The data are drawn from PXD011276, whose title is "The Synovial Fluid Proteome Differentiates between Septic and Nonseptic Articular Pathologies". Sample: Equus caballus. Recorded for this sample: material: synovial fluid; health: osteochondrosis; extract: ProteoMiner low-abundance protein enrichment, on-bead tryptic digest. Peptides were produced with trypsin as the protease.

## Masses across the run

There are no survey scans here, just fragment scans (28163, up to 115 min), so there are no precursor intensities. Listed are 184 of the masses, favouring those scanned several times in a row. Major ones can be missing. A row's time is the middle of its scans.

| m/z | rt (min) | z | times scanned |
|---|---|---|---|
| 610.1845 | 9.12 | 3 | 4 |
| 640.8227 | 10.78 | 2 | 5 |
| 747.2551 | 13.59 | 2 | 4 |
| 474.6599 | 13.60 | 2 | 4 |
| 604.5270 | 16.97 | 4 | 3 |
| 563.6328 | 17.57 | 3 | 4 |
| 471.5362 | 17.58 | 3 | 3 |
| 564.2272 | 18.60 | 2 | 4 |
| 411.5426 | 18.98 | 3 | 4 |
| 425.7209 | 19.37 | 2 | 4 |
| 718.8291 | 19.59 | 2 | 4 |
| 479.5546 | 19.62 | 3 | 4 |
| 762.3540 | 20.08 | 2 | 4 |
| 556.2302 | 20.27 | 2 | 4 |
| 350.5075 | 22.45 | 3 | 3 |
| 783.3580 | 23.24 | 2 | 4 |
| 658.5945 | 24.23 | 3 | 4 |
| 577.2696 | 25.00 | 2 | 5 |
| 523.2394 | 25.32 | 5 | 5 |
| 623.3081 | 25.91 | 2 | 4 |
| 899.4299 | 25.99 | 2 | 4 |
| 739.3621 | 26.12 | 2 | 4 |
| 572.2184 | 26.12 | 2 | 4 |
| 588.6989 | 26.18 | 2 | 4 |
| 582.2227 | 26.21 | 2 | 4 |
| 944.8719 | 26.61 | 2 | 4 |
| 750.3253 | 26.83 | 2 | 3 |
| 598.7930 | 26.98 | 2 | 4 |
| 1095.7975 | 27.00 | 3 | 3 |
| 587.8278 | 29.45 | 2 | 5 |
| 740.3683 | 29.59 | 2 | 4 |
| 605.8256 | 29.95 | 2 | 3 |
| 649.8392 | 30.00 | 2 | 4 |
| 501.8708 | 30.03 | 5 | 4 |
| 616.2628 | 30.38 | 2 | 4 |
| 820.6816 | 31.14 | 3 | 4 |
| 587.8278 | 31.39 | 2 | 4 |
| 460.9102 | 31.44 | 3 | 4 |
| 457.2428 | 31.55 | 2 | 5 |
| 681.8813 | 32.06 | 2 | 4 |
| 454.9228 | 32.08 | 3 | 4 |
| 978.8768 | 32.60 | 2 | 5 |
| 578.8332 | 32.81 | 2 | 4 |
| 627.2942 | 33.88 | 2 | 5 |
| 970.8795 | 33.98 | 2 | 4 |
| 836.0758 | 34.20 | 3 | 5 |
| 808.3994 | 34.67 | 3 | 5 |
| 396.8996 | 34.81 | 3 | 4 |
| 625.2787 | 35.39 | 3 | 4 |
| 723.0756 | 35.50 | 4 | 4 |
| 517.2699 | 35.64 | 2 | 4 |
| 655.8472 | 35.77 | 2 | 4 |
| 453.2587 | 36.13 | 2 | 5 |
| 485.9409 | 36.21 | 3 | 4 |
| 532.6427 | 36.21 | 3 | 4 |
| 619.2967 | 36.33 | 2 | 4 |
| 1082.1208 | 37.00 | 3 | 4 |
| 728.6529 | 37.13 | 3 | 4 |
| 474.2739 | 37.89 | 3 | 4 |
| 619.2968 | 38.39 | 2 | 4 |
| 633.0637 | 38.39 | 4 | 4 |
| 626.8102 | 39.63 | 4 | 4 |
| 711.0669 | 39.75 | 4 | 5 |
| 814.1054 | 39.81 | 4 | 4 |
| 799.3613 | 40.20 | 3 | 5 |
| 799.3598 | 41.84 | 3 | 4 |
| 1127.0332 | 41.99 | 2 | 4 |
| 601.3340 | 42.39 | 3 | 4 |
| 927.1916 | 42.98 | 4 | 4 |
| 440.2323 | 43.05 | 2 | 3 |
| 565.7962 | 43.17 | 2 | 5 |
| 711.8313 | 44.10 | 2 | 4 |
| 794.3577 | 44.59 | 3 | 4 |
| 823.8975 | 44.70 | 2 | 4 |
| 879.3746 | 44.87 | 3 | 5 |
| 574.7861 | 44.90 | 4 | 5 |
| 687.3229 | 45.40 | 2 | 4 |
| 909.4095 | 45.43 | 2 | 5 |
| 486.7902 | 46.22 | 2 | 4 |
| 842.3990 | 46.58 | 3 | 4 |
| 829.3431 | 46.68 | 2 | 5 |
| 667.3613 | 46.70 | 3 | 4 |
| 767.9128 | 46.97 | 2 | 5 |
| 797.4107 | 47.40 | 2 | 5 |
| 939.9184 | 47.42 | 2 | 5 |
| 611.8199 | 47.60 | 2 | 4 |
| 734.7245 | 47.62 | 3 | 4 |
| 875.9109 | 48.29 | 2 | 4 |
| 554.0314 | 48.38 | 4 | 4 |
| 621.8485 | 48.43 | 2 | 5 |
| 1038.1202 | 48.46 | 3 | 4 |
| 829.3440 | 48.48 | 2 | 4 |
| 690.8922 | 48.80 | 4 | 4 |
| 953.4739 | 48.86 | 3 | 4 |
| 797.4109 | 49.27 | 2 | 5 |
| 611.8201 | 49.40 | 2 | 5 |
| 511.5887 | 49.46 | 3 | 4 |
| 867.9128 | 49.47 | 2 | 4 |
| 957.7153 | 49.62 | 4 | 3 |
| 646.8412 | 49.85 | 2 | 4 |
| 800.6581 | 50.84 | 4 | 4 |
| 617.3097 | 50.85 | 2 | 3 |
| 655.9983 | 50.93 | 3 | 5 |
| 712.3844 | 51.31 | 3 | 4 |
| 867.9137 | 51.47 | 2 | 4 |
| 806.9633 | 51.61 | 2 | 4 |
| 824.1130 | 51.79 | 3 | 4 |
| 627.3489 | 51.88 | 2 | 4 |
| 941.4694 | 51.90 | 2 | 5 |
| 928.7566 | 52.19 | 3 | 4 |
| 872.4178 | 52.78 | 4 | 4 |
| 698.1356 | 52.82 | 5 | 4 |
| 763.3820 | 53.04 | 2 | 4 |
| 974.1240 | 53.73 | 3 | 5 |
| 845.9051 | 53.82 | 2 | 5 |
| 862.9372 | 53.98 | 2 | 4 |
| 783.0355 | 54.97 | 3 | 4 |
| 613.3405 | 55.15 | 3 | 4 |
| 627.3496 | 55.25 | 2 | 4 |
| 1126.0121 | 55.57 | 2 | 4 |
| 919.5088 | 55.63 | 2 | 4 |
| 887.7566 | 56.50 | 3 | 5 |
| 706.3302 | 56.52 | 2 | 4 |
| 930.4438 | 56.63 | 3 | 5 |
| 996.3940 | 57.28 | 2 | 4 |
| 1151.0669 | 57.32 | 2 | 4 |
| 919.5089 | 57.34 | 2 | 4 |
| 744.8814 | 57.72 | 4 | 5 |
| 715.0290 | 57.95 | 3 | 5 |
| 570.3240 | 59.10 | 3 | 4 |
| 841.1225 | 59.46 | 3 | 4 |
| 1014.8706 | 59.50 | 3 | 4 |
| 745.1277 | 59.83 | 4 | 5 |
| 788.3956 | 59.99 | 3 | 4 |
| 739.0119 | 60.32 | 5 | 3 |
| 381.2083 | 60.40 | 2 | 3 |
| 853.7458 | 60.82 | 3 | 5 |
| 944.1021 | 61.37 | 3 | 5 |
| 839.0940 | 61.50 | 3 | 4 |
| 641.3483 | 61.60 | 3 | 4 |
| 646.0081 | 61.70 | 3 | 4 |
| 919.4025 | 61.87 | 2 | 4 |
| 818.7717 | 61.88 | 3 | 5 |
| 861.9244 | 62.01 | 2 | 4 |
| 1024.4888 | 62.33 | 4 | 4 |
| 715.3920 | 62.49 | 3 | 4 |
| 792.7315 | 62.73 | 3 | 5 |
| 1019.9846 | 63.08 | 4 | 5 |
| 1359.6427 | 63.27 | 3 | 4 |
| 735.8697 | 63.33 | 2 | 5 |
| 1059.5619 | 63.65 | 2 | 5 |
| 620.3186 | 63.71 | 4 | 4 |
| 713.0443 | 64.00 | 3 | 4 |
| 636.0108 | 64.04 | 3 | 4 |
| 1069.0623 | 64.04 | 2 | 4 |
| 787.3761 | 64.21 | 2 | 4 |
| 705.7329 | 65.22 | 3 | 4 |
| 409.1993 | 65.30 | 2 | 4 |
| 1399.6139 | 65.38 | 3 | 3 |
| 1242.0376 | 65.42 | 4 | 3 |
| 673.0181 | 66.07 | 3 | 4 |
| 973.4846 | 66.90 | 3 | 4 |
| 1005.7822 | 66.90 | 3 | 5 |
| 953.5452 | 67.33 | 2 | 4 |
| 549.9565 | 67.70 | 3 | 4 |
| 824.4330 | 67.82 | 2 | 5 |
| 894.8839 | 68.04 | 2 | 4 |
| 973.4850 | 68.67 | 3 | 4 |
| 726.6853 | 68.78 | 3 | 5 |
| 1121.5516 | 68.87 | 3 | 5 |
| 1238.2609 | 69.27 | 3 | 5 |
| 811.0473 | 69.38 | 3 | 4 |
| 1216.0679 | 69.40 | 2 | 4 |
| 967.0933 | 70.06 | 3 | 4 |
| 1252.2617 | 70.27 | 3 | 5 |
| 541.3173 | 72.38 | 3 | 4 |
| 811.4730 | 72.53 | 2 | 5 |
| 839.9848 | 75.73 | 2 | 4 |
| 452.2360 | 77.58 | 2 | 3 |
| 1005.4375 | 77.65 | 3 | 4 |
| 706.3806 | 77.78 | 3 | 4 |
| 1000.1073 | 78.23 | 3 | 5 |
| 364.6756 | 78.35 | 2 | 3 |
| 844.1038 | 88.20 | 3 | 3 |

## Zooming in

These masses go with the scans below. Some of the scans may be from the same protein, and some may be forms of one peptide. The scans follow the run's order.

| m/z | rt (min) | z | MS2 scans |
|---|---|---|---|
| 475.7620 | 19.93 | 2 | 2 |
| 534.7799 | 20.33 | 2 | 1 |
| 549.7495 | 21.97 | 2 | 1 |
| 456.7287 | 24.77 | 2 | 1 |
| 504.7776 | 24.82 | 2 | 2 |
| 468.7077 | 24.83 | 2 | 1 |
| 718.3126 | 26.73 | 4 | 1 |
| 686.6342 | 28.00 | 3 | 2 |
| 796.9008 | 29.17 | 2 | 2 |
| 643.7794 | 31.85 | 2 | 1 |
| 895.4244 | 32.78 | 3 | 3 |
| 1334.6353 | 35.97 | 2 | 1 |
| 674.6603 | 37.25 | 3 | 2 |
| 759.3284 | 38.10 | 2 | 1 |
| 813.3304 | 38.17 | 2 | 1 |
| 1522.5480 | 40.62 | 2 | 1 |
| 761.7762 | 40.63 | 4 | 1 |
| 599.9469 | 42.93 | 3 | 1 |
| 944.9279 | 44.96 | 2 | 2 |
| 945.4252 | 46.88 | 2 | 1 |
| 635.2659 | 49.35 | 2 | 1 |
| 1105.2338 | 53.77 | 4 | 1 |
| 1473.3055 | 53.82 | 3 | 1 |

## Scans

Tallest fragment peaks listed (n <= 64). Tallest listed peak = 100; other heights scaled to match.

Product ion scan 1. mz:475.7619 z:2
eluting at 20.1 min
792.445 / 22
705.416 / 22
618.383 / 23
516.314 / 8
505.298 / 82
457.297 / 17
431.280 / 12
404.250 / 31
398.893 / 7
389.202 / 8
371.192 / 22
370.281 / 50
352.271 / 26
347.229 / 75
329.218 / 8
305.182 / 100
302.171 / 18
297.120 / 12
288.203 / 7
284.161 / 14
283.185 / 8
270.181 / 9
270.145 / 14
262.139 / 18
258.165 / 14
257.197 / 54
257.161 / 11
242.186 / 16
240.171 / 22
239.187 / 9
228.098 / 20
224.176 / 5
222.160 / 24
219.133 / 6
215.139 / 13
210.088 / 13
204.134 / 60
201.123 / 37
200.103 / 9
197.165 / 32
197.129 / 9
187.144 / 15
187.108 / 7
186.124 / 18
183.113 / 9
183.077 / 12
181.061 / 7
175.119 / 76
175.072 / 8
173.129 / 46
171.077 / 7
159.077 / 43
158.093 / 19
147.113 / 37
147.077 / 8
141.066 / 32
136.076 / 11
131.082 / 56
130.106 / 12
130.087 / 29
Peak identities: y1-17 = 130.087 | a2 = 131.082 | b2-18 = 141.066 | y1 = 147.113 | b2 = 159.077 | y2-18 = 186.124 | y2-17 = 187.108 | y2 = 204.134 | b3-18 = 228.098 | int. SIT-18 = 284.161 | int. SIT = 302.171 | y3 = 305.182 | int. TSSI = 389.202 | y4 = 404.250 | y5 = 505.298 | y6 = 618.383 | y7 = 705.416 | y8 = 792.445
Peptide: GTSSITVTGK 99%

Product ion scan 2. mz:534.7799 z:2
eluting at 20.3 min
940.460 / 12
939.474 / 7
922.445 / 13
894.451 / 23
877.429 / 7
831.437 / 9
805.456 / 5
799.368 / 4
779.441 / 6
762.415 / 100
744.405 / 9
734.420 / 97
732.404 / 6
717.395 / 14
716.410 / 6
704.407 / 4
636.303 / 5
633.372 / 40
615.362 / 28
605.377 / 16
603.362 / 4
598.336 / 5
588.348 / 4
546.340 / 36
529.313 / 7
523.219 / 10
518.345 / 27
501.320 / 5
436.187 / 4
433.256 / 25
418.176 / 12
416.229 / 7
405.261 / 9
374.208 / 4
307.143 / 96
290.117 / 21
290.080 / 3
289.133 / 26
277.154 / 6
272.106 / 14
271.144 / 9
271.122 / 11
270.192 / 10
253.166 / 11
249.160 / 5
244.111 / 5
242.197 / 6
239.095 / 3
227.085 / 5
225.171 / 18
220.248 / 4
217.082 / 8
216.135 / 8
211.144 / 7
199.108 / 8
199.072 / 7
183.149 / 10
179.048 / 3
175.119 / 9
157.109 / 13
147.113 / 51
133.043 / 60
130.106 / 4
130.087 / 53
Peak identities: y1-17 = 130.087 | immonium C(cam) = 133.043 | y1 = 147.113 | int. SE-18 = 199.072 | int. SE = 217.082 | a2 = 242.197 | int. IY-28 = 249.160 | b2-17 = 253.166 | b2 = 270.192 | int. IY = 277.154 | y2-18 = 289.133 | int. EC(cam) = 290.080 | y2-17 = 290.117 | y2 = 307.143 | a3 = 405.261 | b3-17 = 416.229 | y3-18 = 418.176 | b3 = 433.256 | y3 = 436.187 | a4 = 518.345 | y4 = 523.219 | b4-17 = 529.313 | b4 = 546.340 | a5 = 605.377 | b5-18 = 615.362 | b5 = 633.372 | y5 = 636.303 | a6 = 734.420 | b6-18 = 744.405 | b6 = 762.415 | y6 = 799.368 | a7 = 894.451 | b7 = 922.445
Peptide: RIYLSEC(cam)K 99%

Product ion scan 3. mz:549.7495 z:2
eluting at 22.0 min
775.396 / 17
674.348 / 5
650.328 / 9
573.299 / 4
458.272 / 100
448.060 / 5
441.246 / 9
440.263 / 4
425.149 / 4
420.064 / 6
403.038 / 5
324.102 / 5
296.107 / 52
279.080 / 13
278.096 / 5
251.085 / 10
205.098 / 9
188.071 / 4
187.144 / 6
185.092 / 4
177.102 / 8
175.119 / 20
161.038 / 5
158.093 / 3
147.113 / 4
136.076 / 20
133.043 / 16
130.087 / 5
Peak identities: a1 = 133.043 | immonium Y = 136.076 | y1-17 = 158.093 | y1 = 175.119 | int. PS = 185.092 | a2 = 296.107 | b2 = 324.102 | b3 = 425.149 | y4-18 = 440.263 | y4-17 = 441.246 | y4 = 458.272 | y5 = 573.299 | y6 = 674.348 | y7 = 775.396
Peptide: C(cam)YTTDPSVR 99%

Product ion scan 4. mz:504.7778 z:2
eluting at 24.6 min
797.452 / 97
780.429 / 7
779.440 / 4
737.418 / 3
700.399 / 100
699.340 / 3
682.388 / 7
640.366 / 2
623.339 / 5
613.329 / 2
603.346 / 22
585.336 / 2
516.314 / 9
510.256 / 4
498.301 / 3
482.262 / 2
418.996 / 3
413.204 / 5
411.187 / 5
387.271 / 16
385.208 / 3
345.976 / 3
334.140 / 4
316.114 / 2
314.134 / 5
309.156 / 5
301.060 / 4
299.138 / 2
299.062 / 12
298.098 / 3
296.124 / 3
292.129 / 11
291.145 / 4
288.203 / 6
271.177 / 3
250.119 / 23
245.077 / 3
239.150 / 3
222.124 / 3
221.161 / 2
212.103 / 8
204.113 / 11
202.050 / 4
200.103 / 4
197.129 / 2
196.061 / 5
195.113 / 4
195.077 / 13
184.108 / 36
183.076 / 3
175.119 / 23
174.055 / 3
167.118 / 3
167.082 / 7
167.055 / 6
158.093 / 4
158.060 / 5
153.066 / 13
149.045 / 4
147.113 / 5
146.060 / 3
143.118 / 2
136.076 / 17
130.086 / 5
Peak identities: y1-17 = 158.093 | int. PP-28 = 167.118 | y1 = 175.119 | a2 = 184.108 | b2-17 = 195.077 | int. PP = 195.113 | b2 = 212.103 | y2-17 = 271.177 | y2 = 288.203 | b3-18 = 291.145 | b3-17 = 292.129 | int. PSE-18 = 296.124 | b3 = 309.156 | int. PSE = 314.134 | y3 = 387.271 | int. PPSE = 411.187 | int. PSEV = 413.204 | y4-18 = 498.301 | int. PPSEV = 510.256 | y4 = 516.314 | y5-18 = 585.336 | y5 = 603.346 | int. PPSEVL = 623.339 | y6-18 = 682.388 | y6 = 700.399 | y7-18 = 779.440 | y7-17 = 780.429 | y7 = 797.452
Peptide: NPPPSEVLR 99%

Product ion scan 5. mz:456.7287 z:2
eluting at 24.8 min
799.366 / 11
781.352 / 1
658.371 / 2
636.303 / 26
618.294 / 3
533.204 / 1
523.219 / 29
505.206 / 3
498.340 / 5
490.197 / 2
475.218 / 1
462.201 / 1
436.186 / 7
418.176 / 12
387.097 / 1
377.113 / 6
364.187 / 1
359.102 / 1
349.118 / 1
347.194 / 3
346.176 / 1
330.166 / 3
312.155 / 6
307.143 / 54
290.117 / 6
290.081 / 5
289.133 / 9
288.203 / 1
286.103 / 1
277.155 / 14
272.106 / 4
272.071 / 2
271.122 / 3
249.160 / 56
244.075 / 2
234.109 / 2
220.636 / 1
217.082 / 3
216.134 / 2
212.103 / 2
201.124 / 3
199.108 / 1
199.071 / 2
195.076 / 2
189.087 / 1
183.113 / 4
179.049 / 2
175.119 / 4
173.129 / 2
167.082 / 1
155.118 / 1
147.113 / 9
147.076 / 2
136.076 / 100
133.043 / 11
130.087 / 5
Against scan 2, the neutral mass is about 156.10 Da lighter. The peaks in common include scan 2's y1, y2, y3, y4, y5 and y6. Moved by the same mass: that scan's b3 to 277.155 (b2 here).
Peak identities: y1-17 = 130.087 | immonium C(cam) = 133.043 | immonium Y = 136.076 | y1 = 147.113 | int. LS-28 = 173.129 | int. LS-18 = 183.113 | int. SE-28 = 189.087 | int. SE-18 = 199.071 | int. LS = 201.124 | int. SE = 217.082 | a2 = 249.160 | int. EC(cam)-18 = 272.071 | b2 = 277.155 | y2-18 = 289.133 | int. EC(cam) = 290.081 | y2-17 = 290.117 | y2 = 307.143 | int. LSE-18 = 312.155 | int. LSE = 330.166 | int. YLS-18 = 346.176 | int. SEC(cam)-18 = 359.102 | int. YLS = 364.187 | int. SEC(cam) = 377.113 | y3-18 = 418.176 | y3 = 436.186 | int. LSEC(cam) = 490.197 | y4-18 = 505.206 | y4 = 523.219 | y5-18 = 618.294 | y5 = 636.303 | y6-18 = 781.352 | y6 = 799.366
Peptide: IYLSEC(cam)K 99%

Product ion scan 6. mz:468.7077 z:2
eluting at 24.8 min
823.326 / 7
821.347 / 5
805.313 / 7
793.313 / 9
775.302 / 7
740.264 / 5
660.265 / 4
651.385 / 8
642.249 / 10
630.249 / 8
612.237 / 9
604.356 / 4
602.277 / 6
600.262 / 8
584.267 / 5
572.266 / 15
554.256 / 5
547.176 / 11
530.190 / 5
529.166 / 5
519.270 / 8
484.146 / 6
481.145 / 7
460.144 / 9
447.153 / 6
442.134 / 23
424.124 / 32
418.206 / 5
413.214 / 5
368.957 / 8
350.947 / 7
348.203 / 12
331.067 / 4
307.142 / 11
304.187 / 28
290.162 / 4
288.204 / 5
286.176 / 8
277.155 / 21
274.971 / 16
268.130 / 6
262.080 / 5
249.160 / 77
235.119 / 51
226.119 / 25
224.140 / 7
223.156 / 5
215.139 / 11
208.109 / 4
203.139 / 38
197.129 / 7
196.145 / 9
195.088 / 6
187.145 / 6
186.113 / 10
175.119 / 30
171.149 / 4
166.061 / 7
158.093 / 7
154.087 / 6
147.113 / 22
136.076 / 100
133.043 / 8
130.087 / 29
Compared with scan 5, the neutral mass is about 23.96 Da heavier. The peaks in common include that scan's b2, y1 and y2. Moved by the same mass: that scan's y3 to 460.144, y4 to 547.176, y5 to 660.265, y6 to 823.326.
Peak identities: y1-17 = 130.087 | immonium C(cam) = 133.043 | immonium Y = 136.076 | y1 = 147.113 | a2 = 249.160 | b2 = 277.155 | y2 = 307.142 | y3-18 = 442.134 | y3 = 460.144 | y4-18 = 529.166 | y4 = 547.176 | y5-18 = 642.249 | y5 = 660.265 | y6-18 = 805.313 | y6 = 823.326
Peptide: IYLSEC(cam)K, carrying an aluminium ion in place of three protons (+23.958 Da) at an undetermined site 90%

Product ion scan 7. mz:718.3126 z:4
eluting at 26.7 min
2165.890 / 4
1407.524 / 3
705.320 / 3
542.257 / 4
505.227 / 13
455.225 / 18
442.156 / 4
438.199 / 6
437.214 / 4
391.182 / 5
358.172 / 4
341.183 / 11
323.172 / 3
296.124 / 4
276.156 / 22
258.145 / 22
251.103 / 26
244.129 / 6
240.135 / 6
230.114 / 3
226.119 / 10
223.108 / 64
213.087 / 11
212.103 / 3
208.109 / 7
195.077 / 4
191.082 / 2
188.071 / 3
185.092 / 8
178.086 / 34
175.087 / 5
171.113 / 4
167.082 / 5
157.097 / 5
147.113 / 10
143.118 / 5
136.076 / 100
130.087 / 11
Peak identities: y1-17 = 130.087 | immonium Y = 136.076 | int. GL-28 = 143.118 | y1 = 147.113 | int. SP-28 = 157.097 | int. SP-18 = 167.082 | int. GL = 171.113 | int. SP = 185.092 | int. NP = 212.103 | int. PD = 213.087 | a2 = 223.108 | int. DK = 244.129 | b2 = 251.103 | y2-18 = 258.145 | y2 = 276.156 | int. PDK = 341.183 | int. DKN = 358.172 | y3 = 391.182 | int. PDND = 442.156 | int. PDKN = 455.225 | y4 = 505.227 | b6 = 705.320 | y18 = 2165.890
Peptide: YSPDKNPSEGLEENYC(cam)RNPDNDEK 90%

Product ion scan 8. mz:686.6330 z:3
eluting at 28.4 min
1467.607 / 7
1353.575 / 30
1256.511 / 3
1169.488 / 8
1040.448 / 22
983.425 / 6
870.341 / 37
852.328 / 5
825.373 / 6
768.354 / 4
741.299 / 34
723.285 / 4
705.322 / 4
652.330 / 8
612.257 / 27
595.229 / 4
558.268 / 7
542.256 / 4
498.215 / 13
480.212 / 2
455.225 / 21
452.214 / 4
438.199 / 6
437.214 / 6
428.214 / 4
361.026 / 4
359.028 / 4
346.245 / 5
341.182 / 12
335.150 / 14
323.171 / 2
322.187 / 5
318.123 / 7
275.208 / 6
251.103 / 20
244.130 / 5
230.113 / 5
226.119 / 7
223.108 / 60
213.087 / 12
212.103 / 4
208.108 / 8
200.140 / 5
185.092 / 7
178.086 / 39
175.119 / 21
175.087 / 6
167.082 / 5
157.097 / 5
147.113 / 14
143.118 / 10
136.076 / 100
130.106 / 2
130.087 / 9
Compared with scan 7, the neutral mass is about 812.34 Da lighter. Shared peaks include scan 7's b2 and b6. Moved by the same mass: scan 7's y18 to 1353.575 (y11 here).
Peak identities: immonium Y = 136.076 | int. SP-28 = 157.097 | int. SP-18 = 167.082 | y1 = 175.119 | int. SP = 185.092 | int. NP = 212.103 | int. PD = 213.087 | a2 = 223.108 | int. DK = 244.130 | b2 = 251.103 | y2-17 = 318.123 | y2 = 335.150 | int. PDK = 341.182 | int. SPDK = 428.214 | int. PDKN = 455.225 | y3 = 498.215 | y4-17 = 595.229 | y4 = 612.257 | b6 = 705.322 | y5-18 = 723.285 | y5 = 741.299 | y6-18 = 852.328 | y6 = 870.341 | y7 = 983.425 | y8 = 1040.448 | y9 = 1169.488 | y10 = 1256.511 | y11 = 1353.575 | y12 = 1467.607
Peptide: YSPDKNPSEGLEENYC(cam)R 99%

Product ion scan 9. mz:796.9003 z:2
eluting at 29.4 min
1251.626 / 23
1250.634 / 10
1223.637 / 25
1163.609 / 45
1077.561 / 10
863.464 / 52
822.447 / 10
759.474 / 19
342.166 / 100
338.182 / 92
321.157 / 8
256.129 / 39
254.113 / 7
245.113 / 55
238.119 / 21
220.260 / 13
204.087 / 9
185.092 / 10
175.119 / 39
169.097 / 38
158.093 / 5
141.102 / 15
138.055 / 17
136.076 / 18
Peak identities: int. SPA-18 = 238.119 | y2 = 245.113 | b3-18 = 254.113 | int. SPA = 256.129 | y3 = 342.166 | y11 = 1163.609 | a13 = 1223.637 | y12 = 1250.634 | b13 = 1251.626
Peptide: SSPASPAASREPLPPE 90%

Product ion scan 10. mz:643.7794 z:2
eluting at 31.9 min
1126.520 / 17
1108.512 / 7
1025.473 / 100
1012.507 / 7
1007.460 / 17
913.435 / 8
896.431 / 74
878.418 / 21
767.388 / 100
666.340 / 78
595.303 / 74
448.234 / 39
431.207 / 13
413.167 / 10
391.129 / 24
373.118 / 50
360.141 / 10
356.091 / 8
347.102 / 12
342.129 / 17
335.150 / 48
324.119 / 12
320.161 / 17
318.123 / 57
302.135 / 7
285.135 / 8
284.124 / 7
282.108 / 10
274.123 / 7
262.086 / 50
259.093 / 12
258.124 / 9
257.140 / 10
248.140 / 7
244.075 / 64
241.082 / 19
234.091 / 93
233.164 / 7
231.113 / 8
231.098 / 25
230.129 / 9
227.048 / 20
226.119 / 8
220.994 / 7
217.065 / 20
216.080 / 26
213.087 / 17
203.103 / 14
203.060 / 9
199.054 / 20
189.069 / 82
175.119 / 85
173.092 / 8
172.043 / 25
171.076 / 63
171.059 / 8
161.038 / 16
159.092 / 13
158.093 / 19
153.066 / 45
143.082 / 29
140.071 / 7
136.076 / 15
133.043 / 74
Peak identities: a1 = 133.043 | y1-17 = 158.093 | int. TA = 173.092 | y1 = 175.119 | int. TE-28 = 203.103 | int. TE-18 = 213.087 | int. TE = 231.098 | a2 = 234.091 | int. EE-18 = 241.082 | b2-18 = 244.075 | int. EE = 259.093 | b2 = 262.086 | int. IC(cam) = 274.123 | int. ETA-18 = 284.124 | int. ETA = 302.135 | y2-17 = 318.123 | int. TAF = 320.161 | y2 = 335.150 | int. TEE-18 = 342.129 | int. TEE = 360.141 | b3-18 = 373.118 | b3 = 391.129 | y3-17 = 431.207 | y3 = 448.234 | y4 = 595.303 | y5 = 666.340 | y6 = 767.388 | y7-18 = 878.418 | y7 = 896.431 | y8-18 = 1007.460 | y8 = 1025.473 | y9-18 = 1108.512 | y9 = 1126.520
Peptide: C(cam)TEETAFIC(cam)R 99%

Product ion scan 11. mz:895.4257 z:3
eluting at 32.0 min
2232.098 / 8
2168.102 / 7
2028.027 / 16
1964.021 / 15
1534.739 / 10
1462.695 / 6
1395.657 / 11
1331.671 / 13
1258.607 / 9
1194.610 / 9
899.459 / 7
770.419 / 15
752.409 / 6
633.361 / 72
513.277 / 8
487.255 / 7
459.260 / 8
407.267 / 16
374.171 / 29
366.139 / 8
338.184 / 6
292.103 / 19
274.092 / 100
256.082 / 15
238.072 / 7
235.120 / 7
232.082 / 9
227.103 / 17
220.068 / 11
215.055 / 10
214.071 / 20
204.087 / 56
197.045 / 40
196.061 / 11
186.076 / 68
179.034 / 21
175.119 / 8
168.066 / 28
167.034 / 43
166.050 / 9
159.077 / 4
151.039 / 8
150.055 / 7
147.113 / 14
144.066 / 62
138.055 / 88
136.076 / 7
Peak identities: ox HexNAc fragment = 138.055 | ox HexNAc fragment = 144.066 | y1 = 147.113 | b2 = 159.077 | ox HexNAc-2H2O = 168.066 | ox HexNAc-H2O = 186.076 | ox HexNAc = 204.087 | int. PE = 227.103 | int. HP = 235.120 | ox NeuAc-H2O = 274.092 | ox NeuAc = 292.103 | ox HexHexNAc = 366.139 | int. PEF = 374.171 | y3 = 407.267 | int. PEFL = 487.255 | b5 = 513.277 | y5 = 633.361 | y6-18 = 752.409 | y6 = 770.419 | y7 = 899.459 | b12-64 = 1194.610 | b12 = 1258.607 | y11 = 1331.671 | b13 = 1395.657 | Y0 = 2028.027
Peptide: ASPTRPSSM(ox)VVEHPEFLK and O-linked sugar of composition HexNAc1Hex1NeuAc1 (+656.228 Da), position not fixed by the fragments 90%

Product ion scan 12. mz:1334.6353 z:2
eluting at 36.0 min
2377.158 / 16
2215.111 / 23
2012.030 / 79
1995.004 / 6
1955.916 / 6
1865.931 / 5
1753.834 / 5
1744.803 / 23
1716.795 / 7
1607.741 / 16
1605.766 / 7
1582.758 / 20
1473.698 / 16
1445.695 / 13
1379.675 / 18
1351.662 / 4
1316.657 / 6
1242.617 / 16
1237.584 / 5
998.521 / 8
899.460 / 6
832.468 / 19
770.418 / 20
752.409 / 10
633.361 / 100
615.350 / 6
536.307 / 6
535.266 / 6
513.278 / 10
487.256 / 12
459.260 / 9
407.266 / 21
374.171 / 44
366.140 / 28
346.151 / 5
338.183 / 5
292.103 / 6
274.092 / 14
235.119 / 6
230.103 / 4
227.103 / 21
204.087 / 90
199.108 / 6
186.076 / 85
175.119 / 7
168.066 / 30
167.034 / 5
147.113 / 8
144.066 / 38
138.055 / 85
Peak identities: ox HexNAc fragment = 138.055 | ox HexNAc fragment = 144.066 | y1 = 147.113 | ox HexNAc-2H2O = 168.066 | ox HexNAc-H2O = 186.076 | int. PT = 199.108 | ox HexNAc = 204.087 | int. PE = 227.103 | int. HP = 235.119 | ox NeuAc-H2O = 274.092 | ox NeuAc = 292.103 | ox HexHexNAc = 366.140 | int. PEF = 374.171 | y3 = 407.266 | int. PEFL = 487.256 | b5 = 513.278 | y4 = 536.307 | y5-18 = 615.350 | y5 = 633.361 | y6-18 = 752.409 | y6 = 770.418 | y7 = 899.460 | y8 = 998.521 | b12 = 1242.617 | b13 = 1379.675 | b15 = 1605.766 | b17 = 1865.931 | Y0 = 2012.030 | Y1 = 2215.111
Peptide: ASPTRPSSMVVEHPEFLK + O-linked sugar of composition HexNAc1Hex1NeuAc1 (+656.228 Da) (site open) 90%

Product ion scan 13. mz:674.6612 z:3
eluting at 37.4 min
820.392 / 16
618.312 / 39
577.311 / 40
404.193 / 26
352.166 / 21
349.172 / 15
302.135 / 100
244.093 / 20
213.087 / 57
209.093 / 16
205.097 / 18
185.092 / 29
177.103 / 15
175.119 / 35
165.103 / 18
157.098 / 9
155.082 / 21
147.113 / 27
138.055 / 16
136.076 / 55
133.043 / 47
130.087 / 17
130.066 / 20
Peak identities: nothing assigned
Peptide: unassigned

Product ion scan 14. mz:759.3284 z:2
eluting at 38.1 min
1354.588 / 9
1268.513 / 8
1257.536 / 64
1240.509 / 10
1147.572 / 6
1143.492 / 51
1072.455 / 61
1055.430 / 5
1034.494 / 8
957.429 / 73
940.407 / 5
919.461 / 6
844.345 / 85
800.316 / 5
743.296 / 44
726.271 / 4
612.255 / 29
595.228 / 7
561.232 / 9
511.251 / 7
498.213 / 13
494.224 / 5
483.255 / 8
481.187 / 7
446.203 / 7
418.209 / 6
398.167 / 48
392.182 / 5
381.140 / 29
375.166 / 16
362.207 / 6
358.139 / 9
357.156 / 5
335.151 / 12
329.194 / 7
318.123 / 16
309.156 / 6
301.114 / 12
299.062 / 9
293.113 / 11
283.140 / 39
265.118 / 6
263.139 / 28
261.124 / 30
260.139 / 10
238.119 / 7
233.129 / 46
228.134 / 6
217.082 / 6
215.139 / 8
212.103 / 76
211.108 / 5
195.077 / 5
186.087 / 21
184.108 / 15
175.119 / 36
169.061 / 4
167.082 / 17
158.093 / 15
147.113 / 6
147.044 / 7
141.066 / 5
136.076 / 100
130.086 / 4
Peak identities: immonium Y = 136.076 | y1-17 = 158.093 | y1 = 175.119 | int. PN-28 = 184.108 | int. NA = 186.087 | int. PN = 212.103 | int. LT = 215.139 | a2 = 233.129 | b2 = 261.124 | int. PNA = 283.140 | int. NAD = 301.114 | y2-17 = 318.123 | y2 = 335.151 | b3-18 = 357.156 | b3-17 = 358.139 | b3 = 375.166 | int. PNAD = 398.167 | a4 = 418.209 | b4 = 446.203 | y3-17 = 481.187 | y3 = 498.213 | int. PNADL = 511.251 | b5 = 561.232 | y4-17 = 595.228 | y4 = 612.255 | y5-17 = 726.271 | y5 = 743.296 | y6 = 844.345 | y7-17 = 940.407 | y7 = 957.429 | y8-17 = 1055.430 | y8 = 1072.455 | y9 = 1143.492 | y10-17 = 1240.509 | y10 = 1257.536 | y11 = 1354.588
Peptide: YPNADLTMNYC(cam)R 99%
Likely interfering peptide: ELKLDYQEGLPGR/2 at m/z 759.40, with y3 = 329.194 | y8 = 919.461 | y9 = 1034.494 | y10 = 1147.572

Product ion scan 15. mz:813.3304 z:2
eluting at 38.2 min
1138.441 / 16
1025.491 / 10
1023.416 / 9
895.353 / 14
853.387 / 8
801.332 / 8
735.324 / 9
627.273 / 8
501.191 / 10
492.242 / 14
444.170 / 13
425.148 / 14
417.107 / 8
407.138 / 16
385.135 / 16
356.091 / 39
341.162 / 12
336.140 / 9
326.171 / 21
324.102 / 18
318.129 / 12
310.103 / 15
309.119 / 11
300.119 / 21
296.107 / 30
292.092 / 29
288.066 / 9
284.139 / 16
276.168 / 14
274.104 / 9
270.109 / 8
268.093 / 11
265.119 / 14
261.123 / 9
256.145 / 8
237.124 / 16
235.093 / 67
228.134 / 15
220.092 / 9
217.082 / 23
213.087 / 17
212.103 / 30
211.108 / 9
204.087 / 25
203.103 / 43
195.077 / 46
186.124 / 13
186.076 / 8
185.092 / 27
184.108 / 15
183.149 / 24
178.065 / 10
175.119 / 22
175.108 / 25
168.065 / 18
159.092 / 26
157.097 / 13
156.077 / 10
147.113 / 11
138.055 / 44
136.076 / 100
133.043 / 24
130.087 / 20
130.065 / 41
Peak identities: immonium C(cam) = 133.043 | immonium Y = 136.076 | immonium W = 159.092 | a2 = 184.108 | b2-17 = 195.077 | b2 = 212.103 | y2-18 = 217.082 | y2 = 235.093 | int. PDG = 270.109 | b3-18 = 309.119 | b3-17 = 310.103 | y3-18 = 318.129 | y3 = 336.140 | int. GPW = 341.162 | int. PDGD = 385.135 | int. C(cam)YT-18 = 407.138 | int. C(cam)YT = 425.148 | int. PWC(cam) = 444.170 | int. GPWC(cam) = 501.191 | b6 = 627.273
Peptide: NPDGDKGPWC(cam)YTTD 70%

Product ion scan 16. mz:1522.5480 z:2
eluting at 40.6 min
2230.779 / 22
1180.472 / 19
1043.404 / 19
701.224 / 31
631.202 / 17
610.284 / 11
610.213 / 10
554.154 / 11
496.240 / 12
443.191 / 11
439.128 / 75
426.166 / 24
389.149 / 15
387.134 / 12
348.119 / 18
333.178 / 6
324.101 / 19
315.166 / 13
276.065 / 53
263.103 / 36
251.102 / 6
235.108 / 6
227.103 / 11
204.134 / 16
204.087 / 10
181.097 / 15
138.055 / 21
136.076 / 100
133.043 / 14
Peak identities: immonium C(cam) = 133.043 | immonium Y = 136.076 | y2 = 204.134 | int. PE = 227.103 | a2 = 235.108 | b2 = 263.103 | int. C(cam)D = 276.065 | y3-18 = 315.166 | int. YC(cam) = 324.101 | y3 = 333.178 | int. PEC(cam) = 387.134 | int. C(cam)DI = 389.149 | b3 = 426.166 | int. DYC(cam) = 439.128 | y4 = 496.240 | int. DYC(cam)D = 554.154 | y5 = 610.284 | int. PEC(cam)ED = 631.202 | b5 = 701.224 | y9 = 1043.404 | y10 = 1180.472 | y18 = 2230.779
Peptide: FDYC(cam)DIPEC(cam)EDEC(cam)MHC(cam)SGENYEGK 90%

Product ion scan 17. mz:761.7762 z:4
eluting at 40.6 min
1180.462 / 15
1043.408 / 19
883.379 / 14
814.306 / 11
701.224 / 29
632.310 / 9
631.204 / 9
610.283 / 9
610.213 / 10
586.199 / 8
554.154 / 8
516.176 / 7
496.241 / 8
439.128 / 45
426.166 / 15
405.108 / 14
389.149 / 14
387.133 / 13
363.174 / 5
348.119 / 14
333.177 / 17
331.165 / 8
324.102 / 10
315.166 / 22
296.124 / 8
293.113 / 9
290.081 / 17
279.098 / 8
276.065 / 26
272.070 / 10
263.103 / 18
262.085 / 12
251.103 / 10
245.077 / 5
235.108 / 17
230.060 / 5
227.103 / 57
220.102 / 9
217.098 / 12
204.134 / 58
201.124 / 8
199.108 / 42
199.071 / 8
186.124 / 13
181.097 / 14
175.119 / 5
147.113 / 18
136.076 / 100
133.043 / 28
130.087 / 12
Same neutral mass as scan 16, in a different charge state and at about the same time. The peaks in common include scan 16's b3, b5, y2, y3, y4, y5, y9 and y10.
Peak identities: y1-17 = 130.087 | immonium C(cam) = 133.043 | immonium Y = 136.076 | y1 = 147.113 | y2-18 = 186.124 | int. PE-28 = 199.108 | y2 = 204.134 | int. PE = 227.103 | a2 = 235.108 | int. ED = 245.077 | int. DY-28 = 251.103 | int. EC(cam)-28 = 262.085 | b2 = 263.103 | int. EC(cam)-18 = 272.070 | int. C(cam)D = 276.065 | int. DY = 279.098 | int. EC(cam) = 290.081 | int. YE = 293.113 | y3-18 = 315.166 | int. YC(cam) = 324.102 | y3 = 333.177 | int. PEC(cam) = 387.133 | int. C(cam)DI = 389.149 | int. C(cam)ED = 405.108 | b3 = 426.166 | int. DYC(cam) = 439.128 | y4 = 496.241 | int. PEC(cam)E = 516.176 | int. DYC(cam)D = 554.154 | b4 = 586.199 | y5 = 610.283 | int. PEC(cam)ED = 631.204 | b5 = 701.224 | b6 = 814.306 | y8 = 883.379 | y9 = 1043.408 | y10 = 1180.462
Peptide: FDYC(cam)DIPEC(cam)EDEC(cam)MHC(cam)SGENYEGK 99%

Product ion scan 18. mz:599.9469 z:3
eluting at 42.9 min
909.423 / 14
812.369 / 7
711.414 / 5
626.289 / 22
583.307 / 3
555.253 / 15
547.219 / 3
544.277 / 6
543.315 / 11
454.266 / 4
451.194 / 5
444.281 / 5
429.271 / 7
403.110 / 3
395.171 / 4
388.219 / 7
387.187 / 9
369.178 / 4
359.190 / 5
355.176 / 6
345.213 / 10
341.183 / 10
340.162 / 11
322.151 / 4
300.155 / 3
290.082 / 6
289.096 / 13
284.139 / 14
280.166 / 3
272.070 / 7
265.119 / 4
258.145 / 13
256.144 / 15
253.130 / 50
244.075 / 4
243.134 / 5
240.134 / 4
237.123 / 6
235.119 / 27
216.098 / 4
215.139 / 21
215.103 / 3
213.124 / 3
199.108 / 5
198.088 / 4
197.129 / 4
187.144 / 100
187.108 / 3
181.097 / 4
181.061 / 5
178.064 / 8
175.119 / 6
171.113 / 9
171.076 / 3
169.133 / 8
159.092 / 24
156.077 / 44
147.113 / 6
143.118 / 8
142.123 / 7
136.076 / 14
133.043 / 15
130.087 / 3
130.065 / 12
Peak identities: immonium C(cam) = 133.043 | int. GL-28 = 143.118 | y1 = 156.077 | immonium W = 159.092 | int. GL = 171.113 | a2 = 187.144 | b2-18 = 197.129 | int. SQ-18 = 198.088 | b2 = 215.139 | int. SQ = 216.098 | y2-18 = 235.119 | int. ISG-18 = 240.134 | int. LE = 243.134 | y2 = 253.130 | int. PW-28 = 256.144 | int. ISG = 258.145 | int. EC(cam)-18 = 272.070 | int. PW = 284.139 | int. C(cam)Q = 289.096 | int. EC(cam) = 290.082 | int. GLE = 300.155 | y3-18 = 322.151 | y3 = 340.162 | b4-18 = 341.183 | int. PWA = 355.176 | b4 = 359.190 | int. SGLE = 387.187 | y4-17 = 451.194 | b5-18 = 454.266 | y5 = 555.253 | b6-18 = 583.307 | y6 = 626.289 | y7 = 812.369 | y8 = 909.423
Peptide: TISGLEC(cam)QPWASQSPH 99%

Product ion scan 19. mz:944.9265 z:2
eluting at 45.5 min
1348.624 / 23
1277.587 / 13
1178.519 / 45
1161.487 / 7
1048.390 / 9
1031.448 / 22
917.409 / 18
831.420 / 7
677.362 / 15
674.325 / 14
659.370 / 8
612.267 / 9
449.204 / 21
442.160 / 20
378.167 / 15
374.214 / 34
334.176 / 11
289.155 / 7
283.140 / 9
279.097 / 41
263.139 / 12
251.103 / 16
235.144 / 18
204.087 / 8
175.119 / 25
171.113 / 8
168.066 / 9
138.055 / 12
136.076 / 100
Peak identities: immonium Y = 136.076 | int. VA = 171.113 | y1 = 175.119 | int. YV-28 = 235.144 | a2 = 251.103 | int. YV = 263.139 | b2 = 279.097 | int. YVA = 334.176 | y3 = 374.214 | int. DYV = 378.167 | b3 = 442.160 | int. DYVA = 449.204 | b5 = 612.267 | y6 = 674.325 | y9 = 917.409 | y10 = 1031.448 | y11-17 = 1161.487 | y11 = 1178.519 | y12 = 1277.587 | y13 = 1348.624
Peptide: YDYVAVFNGGEANDAQR 99%

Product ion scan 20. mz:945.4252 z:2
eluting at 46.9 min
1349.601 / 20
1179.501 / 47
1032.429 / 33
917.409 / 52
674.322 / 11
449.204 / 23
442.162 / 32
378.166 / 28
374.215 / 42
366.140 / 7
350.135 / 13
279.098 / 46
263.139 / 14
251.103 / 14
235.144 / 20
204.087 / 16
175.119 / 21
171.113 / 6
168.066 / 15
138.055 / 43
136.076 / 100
Compared with scan 19, the neutral mass is about 1.00 Da heavier. Shared peaks include that scan's b2, b3, y1, y3, y6 and y9. Shifted by that mass: that scan's y10 to 1032.429, y11 to 1179.501, y13 to 1349.601.
Peak identities: immonium Y = 136.076 | int. VA = 171.113 | y1 = 175.119 | int. YV-28 = 235.144 | a2 = 251.103 | int. YV = 263.139 | b2 = 279.098 | y3 = 374.215 | int. DYV = 378.166 | b3 = 442.162 | int. DYVA = 449.204 | y6 = 674.322 | y9 = 917.409 | y10 = 1032.429 | y11 = 1179.501 | y13 = 1349.601
Peptide: YDYVAVFN(deam)GGEANDAQR 90%

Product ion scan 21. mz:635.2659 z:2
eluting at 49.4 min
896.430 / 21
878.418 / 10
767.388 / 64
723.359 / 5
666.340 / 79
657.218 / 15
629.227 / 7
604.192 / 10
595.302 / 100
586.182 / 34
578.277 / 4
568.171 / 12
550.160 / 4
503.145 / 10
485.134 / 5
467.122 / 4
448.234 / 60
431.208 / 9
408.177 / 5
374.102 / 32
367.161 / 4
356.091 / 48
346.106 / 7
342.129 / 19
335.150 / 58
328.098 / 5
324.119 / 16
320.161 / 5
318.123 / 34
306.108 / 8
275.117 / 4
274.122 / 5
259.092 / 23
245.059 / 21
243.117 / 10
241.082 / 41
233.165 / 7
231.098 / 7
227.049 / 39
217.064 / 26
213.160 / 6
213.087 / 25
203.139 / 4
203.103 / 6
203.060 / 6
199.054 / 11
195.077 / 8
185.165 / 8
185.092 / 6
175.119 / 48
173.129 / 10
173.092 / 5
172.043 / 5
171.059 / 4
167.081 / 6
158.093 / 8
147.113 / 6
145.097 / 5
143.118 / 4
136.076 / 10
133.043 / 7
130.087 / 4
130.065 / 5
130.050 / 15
Compared with scan 10, the neutral mass is about 17.03 Da lighter. The peaks in common include scan 10's y1, y2, y3, y4, y5, y6 and y7. Shifted by that mass: that scan's b2 to 245.059, b3 to 374.102.
Peak identities: immonium C(cam) = 133.043 | int. TA-28 = 145.097 | y1-17 = 158.093 | int. TA = 173.092 | y1 = 175.119 | int. TE-28 = 203.103 | int. TE-18 = 213.087 | a2 = 217.064 | b2-18 = 227.049 | int. TE = 231.098 | int. EE-18 = 241.082 | b2 = 245.059 | int. EE = 259.092 | int. IC(cam) = 274.122 | y2-17 = 318.123 | int. TAF = 320.161 | y2 = 335.150 | a3 = 346.106 | b3-18 = 356.091 | b3 = 374.102 | y3-17 = 431.208 | y3 = 448.234 | b4-18 = 485.134 | b4 = 503.145 | y4-17 = 578.277 | b5-18 = 586.182 | y4 = 595.302 | b5 = 604.192 | b6-18 = 657.218 | y5 = 666.340 | y6 = 767.388 | y7-18 = 878.418 | y7 = 896.430
Peptide: C(pyrocam)TEETAFIC(cam)R 75%

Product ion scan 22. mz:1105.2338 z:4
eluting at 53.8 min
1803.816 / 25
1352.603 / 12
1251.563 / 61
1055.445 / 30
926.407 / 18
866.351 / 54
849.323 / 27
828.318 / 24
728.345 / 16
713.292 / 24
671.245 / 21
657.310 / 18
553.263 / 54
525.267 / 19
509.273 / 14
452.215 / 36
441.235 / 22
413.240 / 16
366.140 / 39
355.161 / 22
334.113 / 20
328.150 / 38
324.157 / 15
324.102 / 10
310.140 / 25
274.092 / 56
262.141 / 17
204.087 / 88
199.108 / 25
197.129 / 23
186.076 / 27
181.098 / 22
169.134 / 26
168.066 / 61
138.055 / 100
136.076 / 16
Peak identities: immonium Y = 136.076 | y2 = 262.141 | int. PTE-18 = 310.140 | int. EPP = 324.157 | int. PTE = 328.150 | int. PEQ = 355.161 | int. PTEI = 441.235 | int. PPEQ = 452.215 | y4 = 553.263 | int. PTEITD = 657.310 | y5 = 713.292 | y6 = 828.318 | b6-17 = 849.323 | b6 = 866.351 | y8 = 1055.445 | y10 = 1251.563 | y11 = 1352.603 | y15 = 1803.816
Peptide: WEYC(cam)NIPSC(cam)TSSSVPTEITDASEPPEQTPVVQDC(cam)YQDK 60%

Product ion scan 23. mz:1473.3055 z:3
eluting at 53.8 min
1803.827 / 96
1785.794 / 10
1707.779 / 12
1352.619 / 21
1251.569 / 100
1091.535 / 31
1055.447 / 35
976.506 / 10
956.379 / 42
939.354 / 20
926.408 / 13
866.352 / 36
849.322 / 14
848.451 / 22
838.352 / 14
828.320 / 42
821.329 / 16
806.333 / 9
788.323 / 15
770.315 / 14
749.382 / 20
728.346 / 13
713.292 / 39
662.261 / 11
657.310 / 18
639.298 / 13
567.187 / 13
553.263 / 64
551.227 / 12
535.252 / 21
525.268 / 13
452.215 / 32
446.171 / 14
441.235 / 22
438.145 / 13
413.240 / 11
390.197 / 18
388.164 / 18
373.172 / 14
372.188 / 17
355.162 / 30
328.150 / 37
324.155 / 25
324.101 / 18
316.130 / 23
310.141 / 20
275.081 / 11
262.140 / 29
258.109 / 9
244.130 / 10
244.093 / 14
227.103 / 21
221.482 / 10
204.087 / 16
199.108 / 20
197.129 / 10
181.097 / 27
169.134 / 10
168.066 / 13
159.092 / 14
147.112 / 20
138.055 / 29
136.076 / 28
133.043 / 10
Peak identities: immonium C(cam) = 133.043 | immonium Y = 136.076 | y1 = 147.112 | immonium W = 159.092 | int. VP-28 = 169.134 | int. PT-18 = 181.097 | int. VP = 197.129 | int. PT = 199.108 | int. EP = 227.103 | int. QD = 244.093 | y2-18 = 244.130 | int. EQ = 258.109 | y2 = 262.140 | int. C(cam)N = 275.081 | int. PTE-18 = 310.141 | b2 = 316.130 | int. YC(cam) = 324.101 | int. EPP = 324.155 | int. PTE = 328.150 | int. PEQ = 355.162 | y3-18 = 372.188 | y3-17 = 373.172 | int. C(cam)NI = 388.164 | y3 = 390.197 | int. YC(cam)N = 438.145 | int. PTEI = 441.235 | int. PSC(cam)T = 446.171 | int. PPEQ = 452.215 | y4-18 = 535.252 | int. YC(cam)NI = 551.227 | y4 = 553.263 | int. EYC(cam)N = 567.187 | int. PTEITD = 657.310 | y5 = 713.292 | y6 = 828.320 | a6 = 838.352 | b6-17 = 849.322 | b6 = 866.352 | y7-17 = 939.354 | y7 = 956.379 | y8 = 1055.447 | y10 = 1251.569 | y11 = 1352.619 | y15 = 1803.827
Peptide: WEYC(cam)NIPSC(cam)TSSSVPTEITDASEPPEQTPVVQDC(cam)YQDK 90%

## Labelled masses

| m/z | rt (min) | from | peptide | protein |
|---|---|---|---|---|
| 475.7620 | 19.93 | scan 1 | GTSSITVTGK | PLG |
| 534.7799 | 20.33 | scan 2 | RIYLSEC(cam)K | PLG |
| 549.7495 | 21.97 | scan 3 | C(cam)YTTDPSVR | PLG |
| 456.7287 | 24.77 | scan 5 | IYLSEC(cam)K | PLG |
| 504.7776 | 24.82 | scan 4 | NPPPSEVLR | PON1 |
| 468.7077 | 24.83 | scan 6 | IYLSEC(cam)K with an aluminium ion in place of three protons (+23.958 Da) (unlocalised) | PLG |
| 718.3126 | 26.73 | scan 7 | YSPDKNPSEGLEENYC(cam)RNPDNDEK | PLG |
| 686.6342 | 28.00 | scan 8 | YSPDKNPSEGLEENYC(cam)R | PLG |
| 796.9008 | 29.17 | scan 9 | SSPASPAASREPLPPE | LCAT |
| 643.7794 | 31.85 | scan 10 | C(cam)TEETAFIC(cam)R | PLG |
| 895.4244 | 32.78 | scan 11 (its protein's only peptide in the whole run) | ASPTRPSSM(ox)VVEHPEFLK plus O-linked sugar of composition HexNAc1Hex1NeuAc1 (+656.228 Da), site not determined | GSN (rests on one peptide) |
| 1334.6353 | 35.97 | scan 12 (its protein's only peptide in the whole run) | ASPTRPSSMVVEHPEFLK with O-linked sugar of composition HexNAc1Hex1NeuAc1 (+656.228 Da) (unlocalised) | GSN (rests on one peptide) |
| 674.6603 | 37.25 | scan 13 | unknown | - |
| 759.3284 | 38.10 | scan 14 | YPNADLTMNYC(cam)R | PLG |
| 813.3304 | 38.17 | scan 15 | NPDGDKGPWC(cam)YTTD (uncertain) | PLG, if the peptide is right |
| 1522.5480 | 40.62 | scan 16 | FDYC(cam)DIPEC(cam)EDEC(cam)MHC(cam)SGENYEGK | PLG |
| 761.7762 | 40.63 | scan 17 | FDYC(cam)DIPEC(cam)EDEC(cam)MHC(cam)SGENYEGK | PLG |
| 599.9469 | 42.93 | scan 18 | TISGLEC(cam)QPWASQSPH | PLG |
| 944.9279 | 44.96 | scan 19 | YDYVAVFNGGEANDAQR | PCOLCE2 |
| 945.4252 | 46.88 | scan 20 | YDYVAVFN(deam)GGEANDAQR | PCOLCE2 |
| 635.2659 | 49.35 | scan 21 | C(pyrocam)TEETAFIC(cam)R (uncertain) | PLG, if the peptide is right |
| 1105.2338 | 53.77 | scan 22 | WEYC(cam)NIPSC(cam)TSSSVPTEITDASEPPEQTPVVQDC(cam)YQDK (uncertain) | PLG, if the peptide is right |
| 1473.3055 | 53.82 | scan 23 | WEYC(cam)NIPSC(cam)TSSSVPTEITDASEPPEQTPVVQDC(cam)YQDK | PLG |

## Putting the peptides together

- Scans 1, 2, 3, 5, 6, 7, 8, 10, 14, 16, 17, 18 and 23: 11 peptides of Plasminogen (PLG, A0A9L0SQ87). These scans cover residues 120-129, 164-171, 204-227, 240-263, 267-282, 411-448, 454-463, 483-494 and 504-512 of its 878 residues. Scans 15, 21 and 22 may belong here too.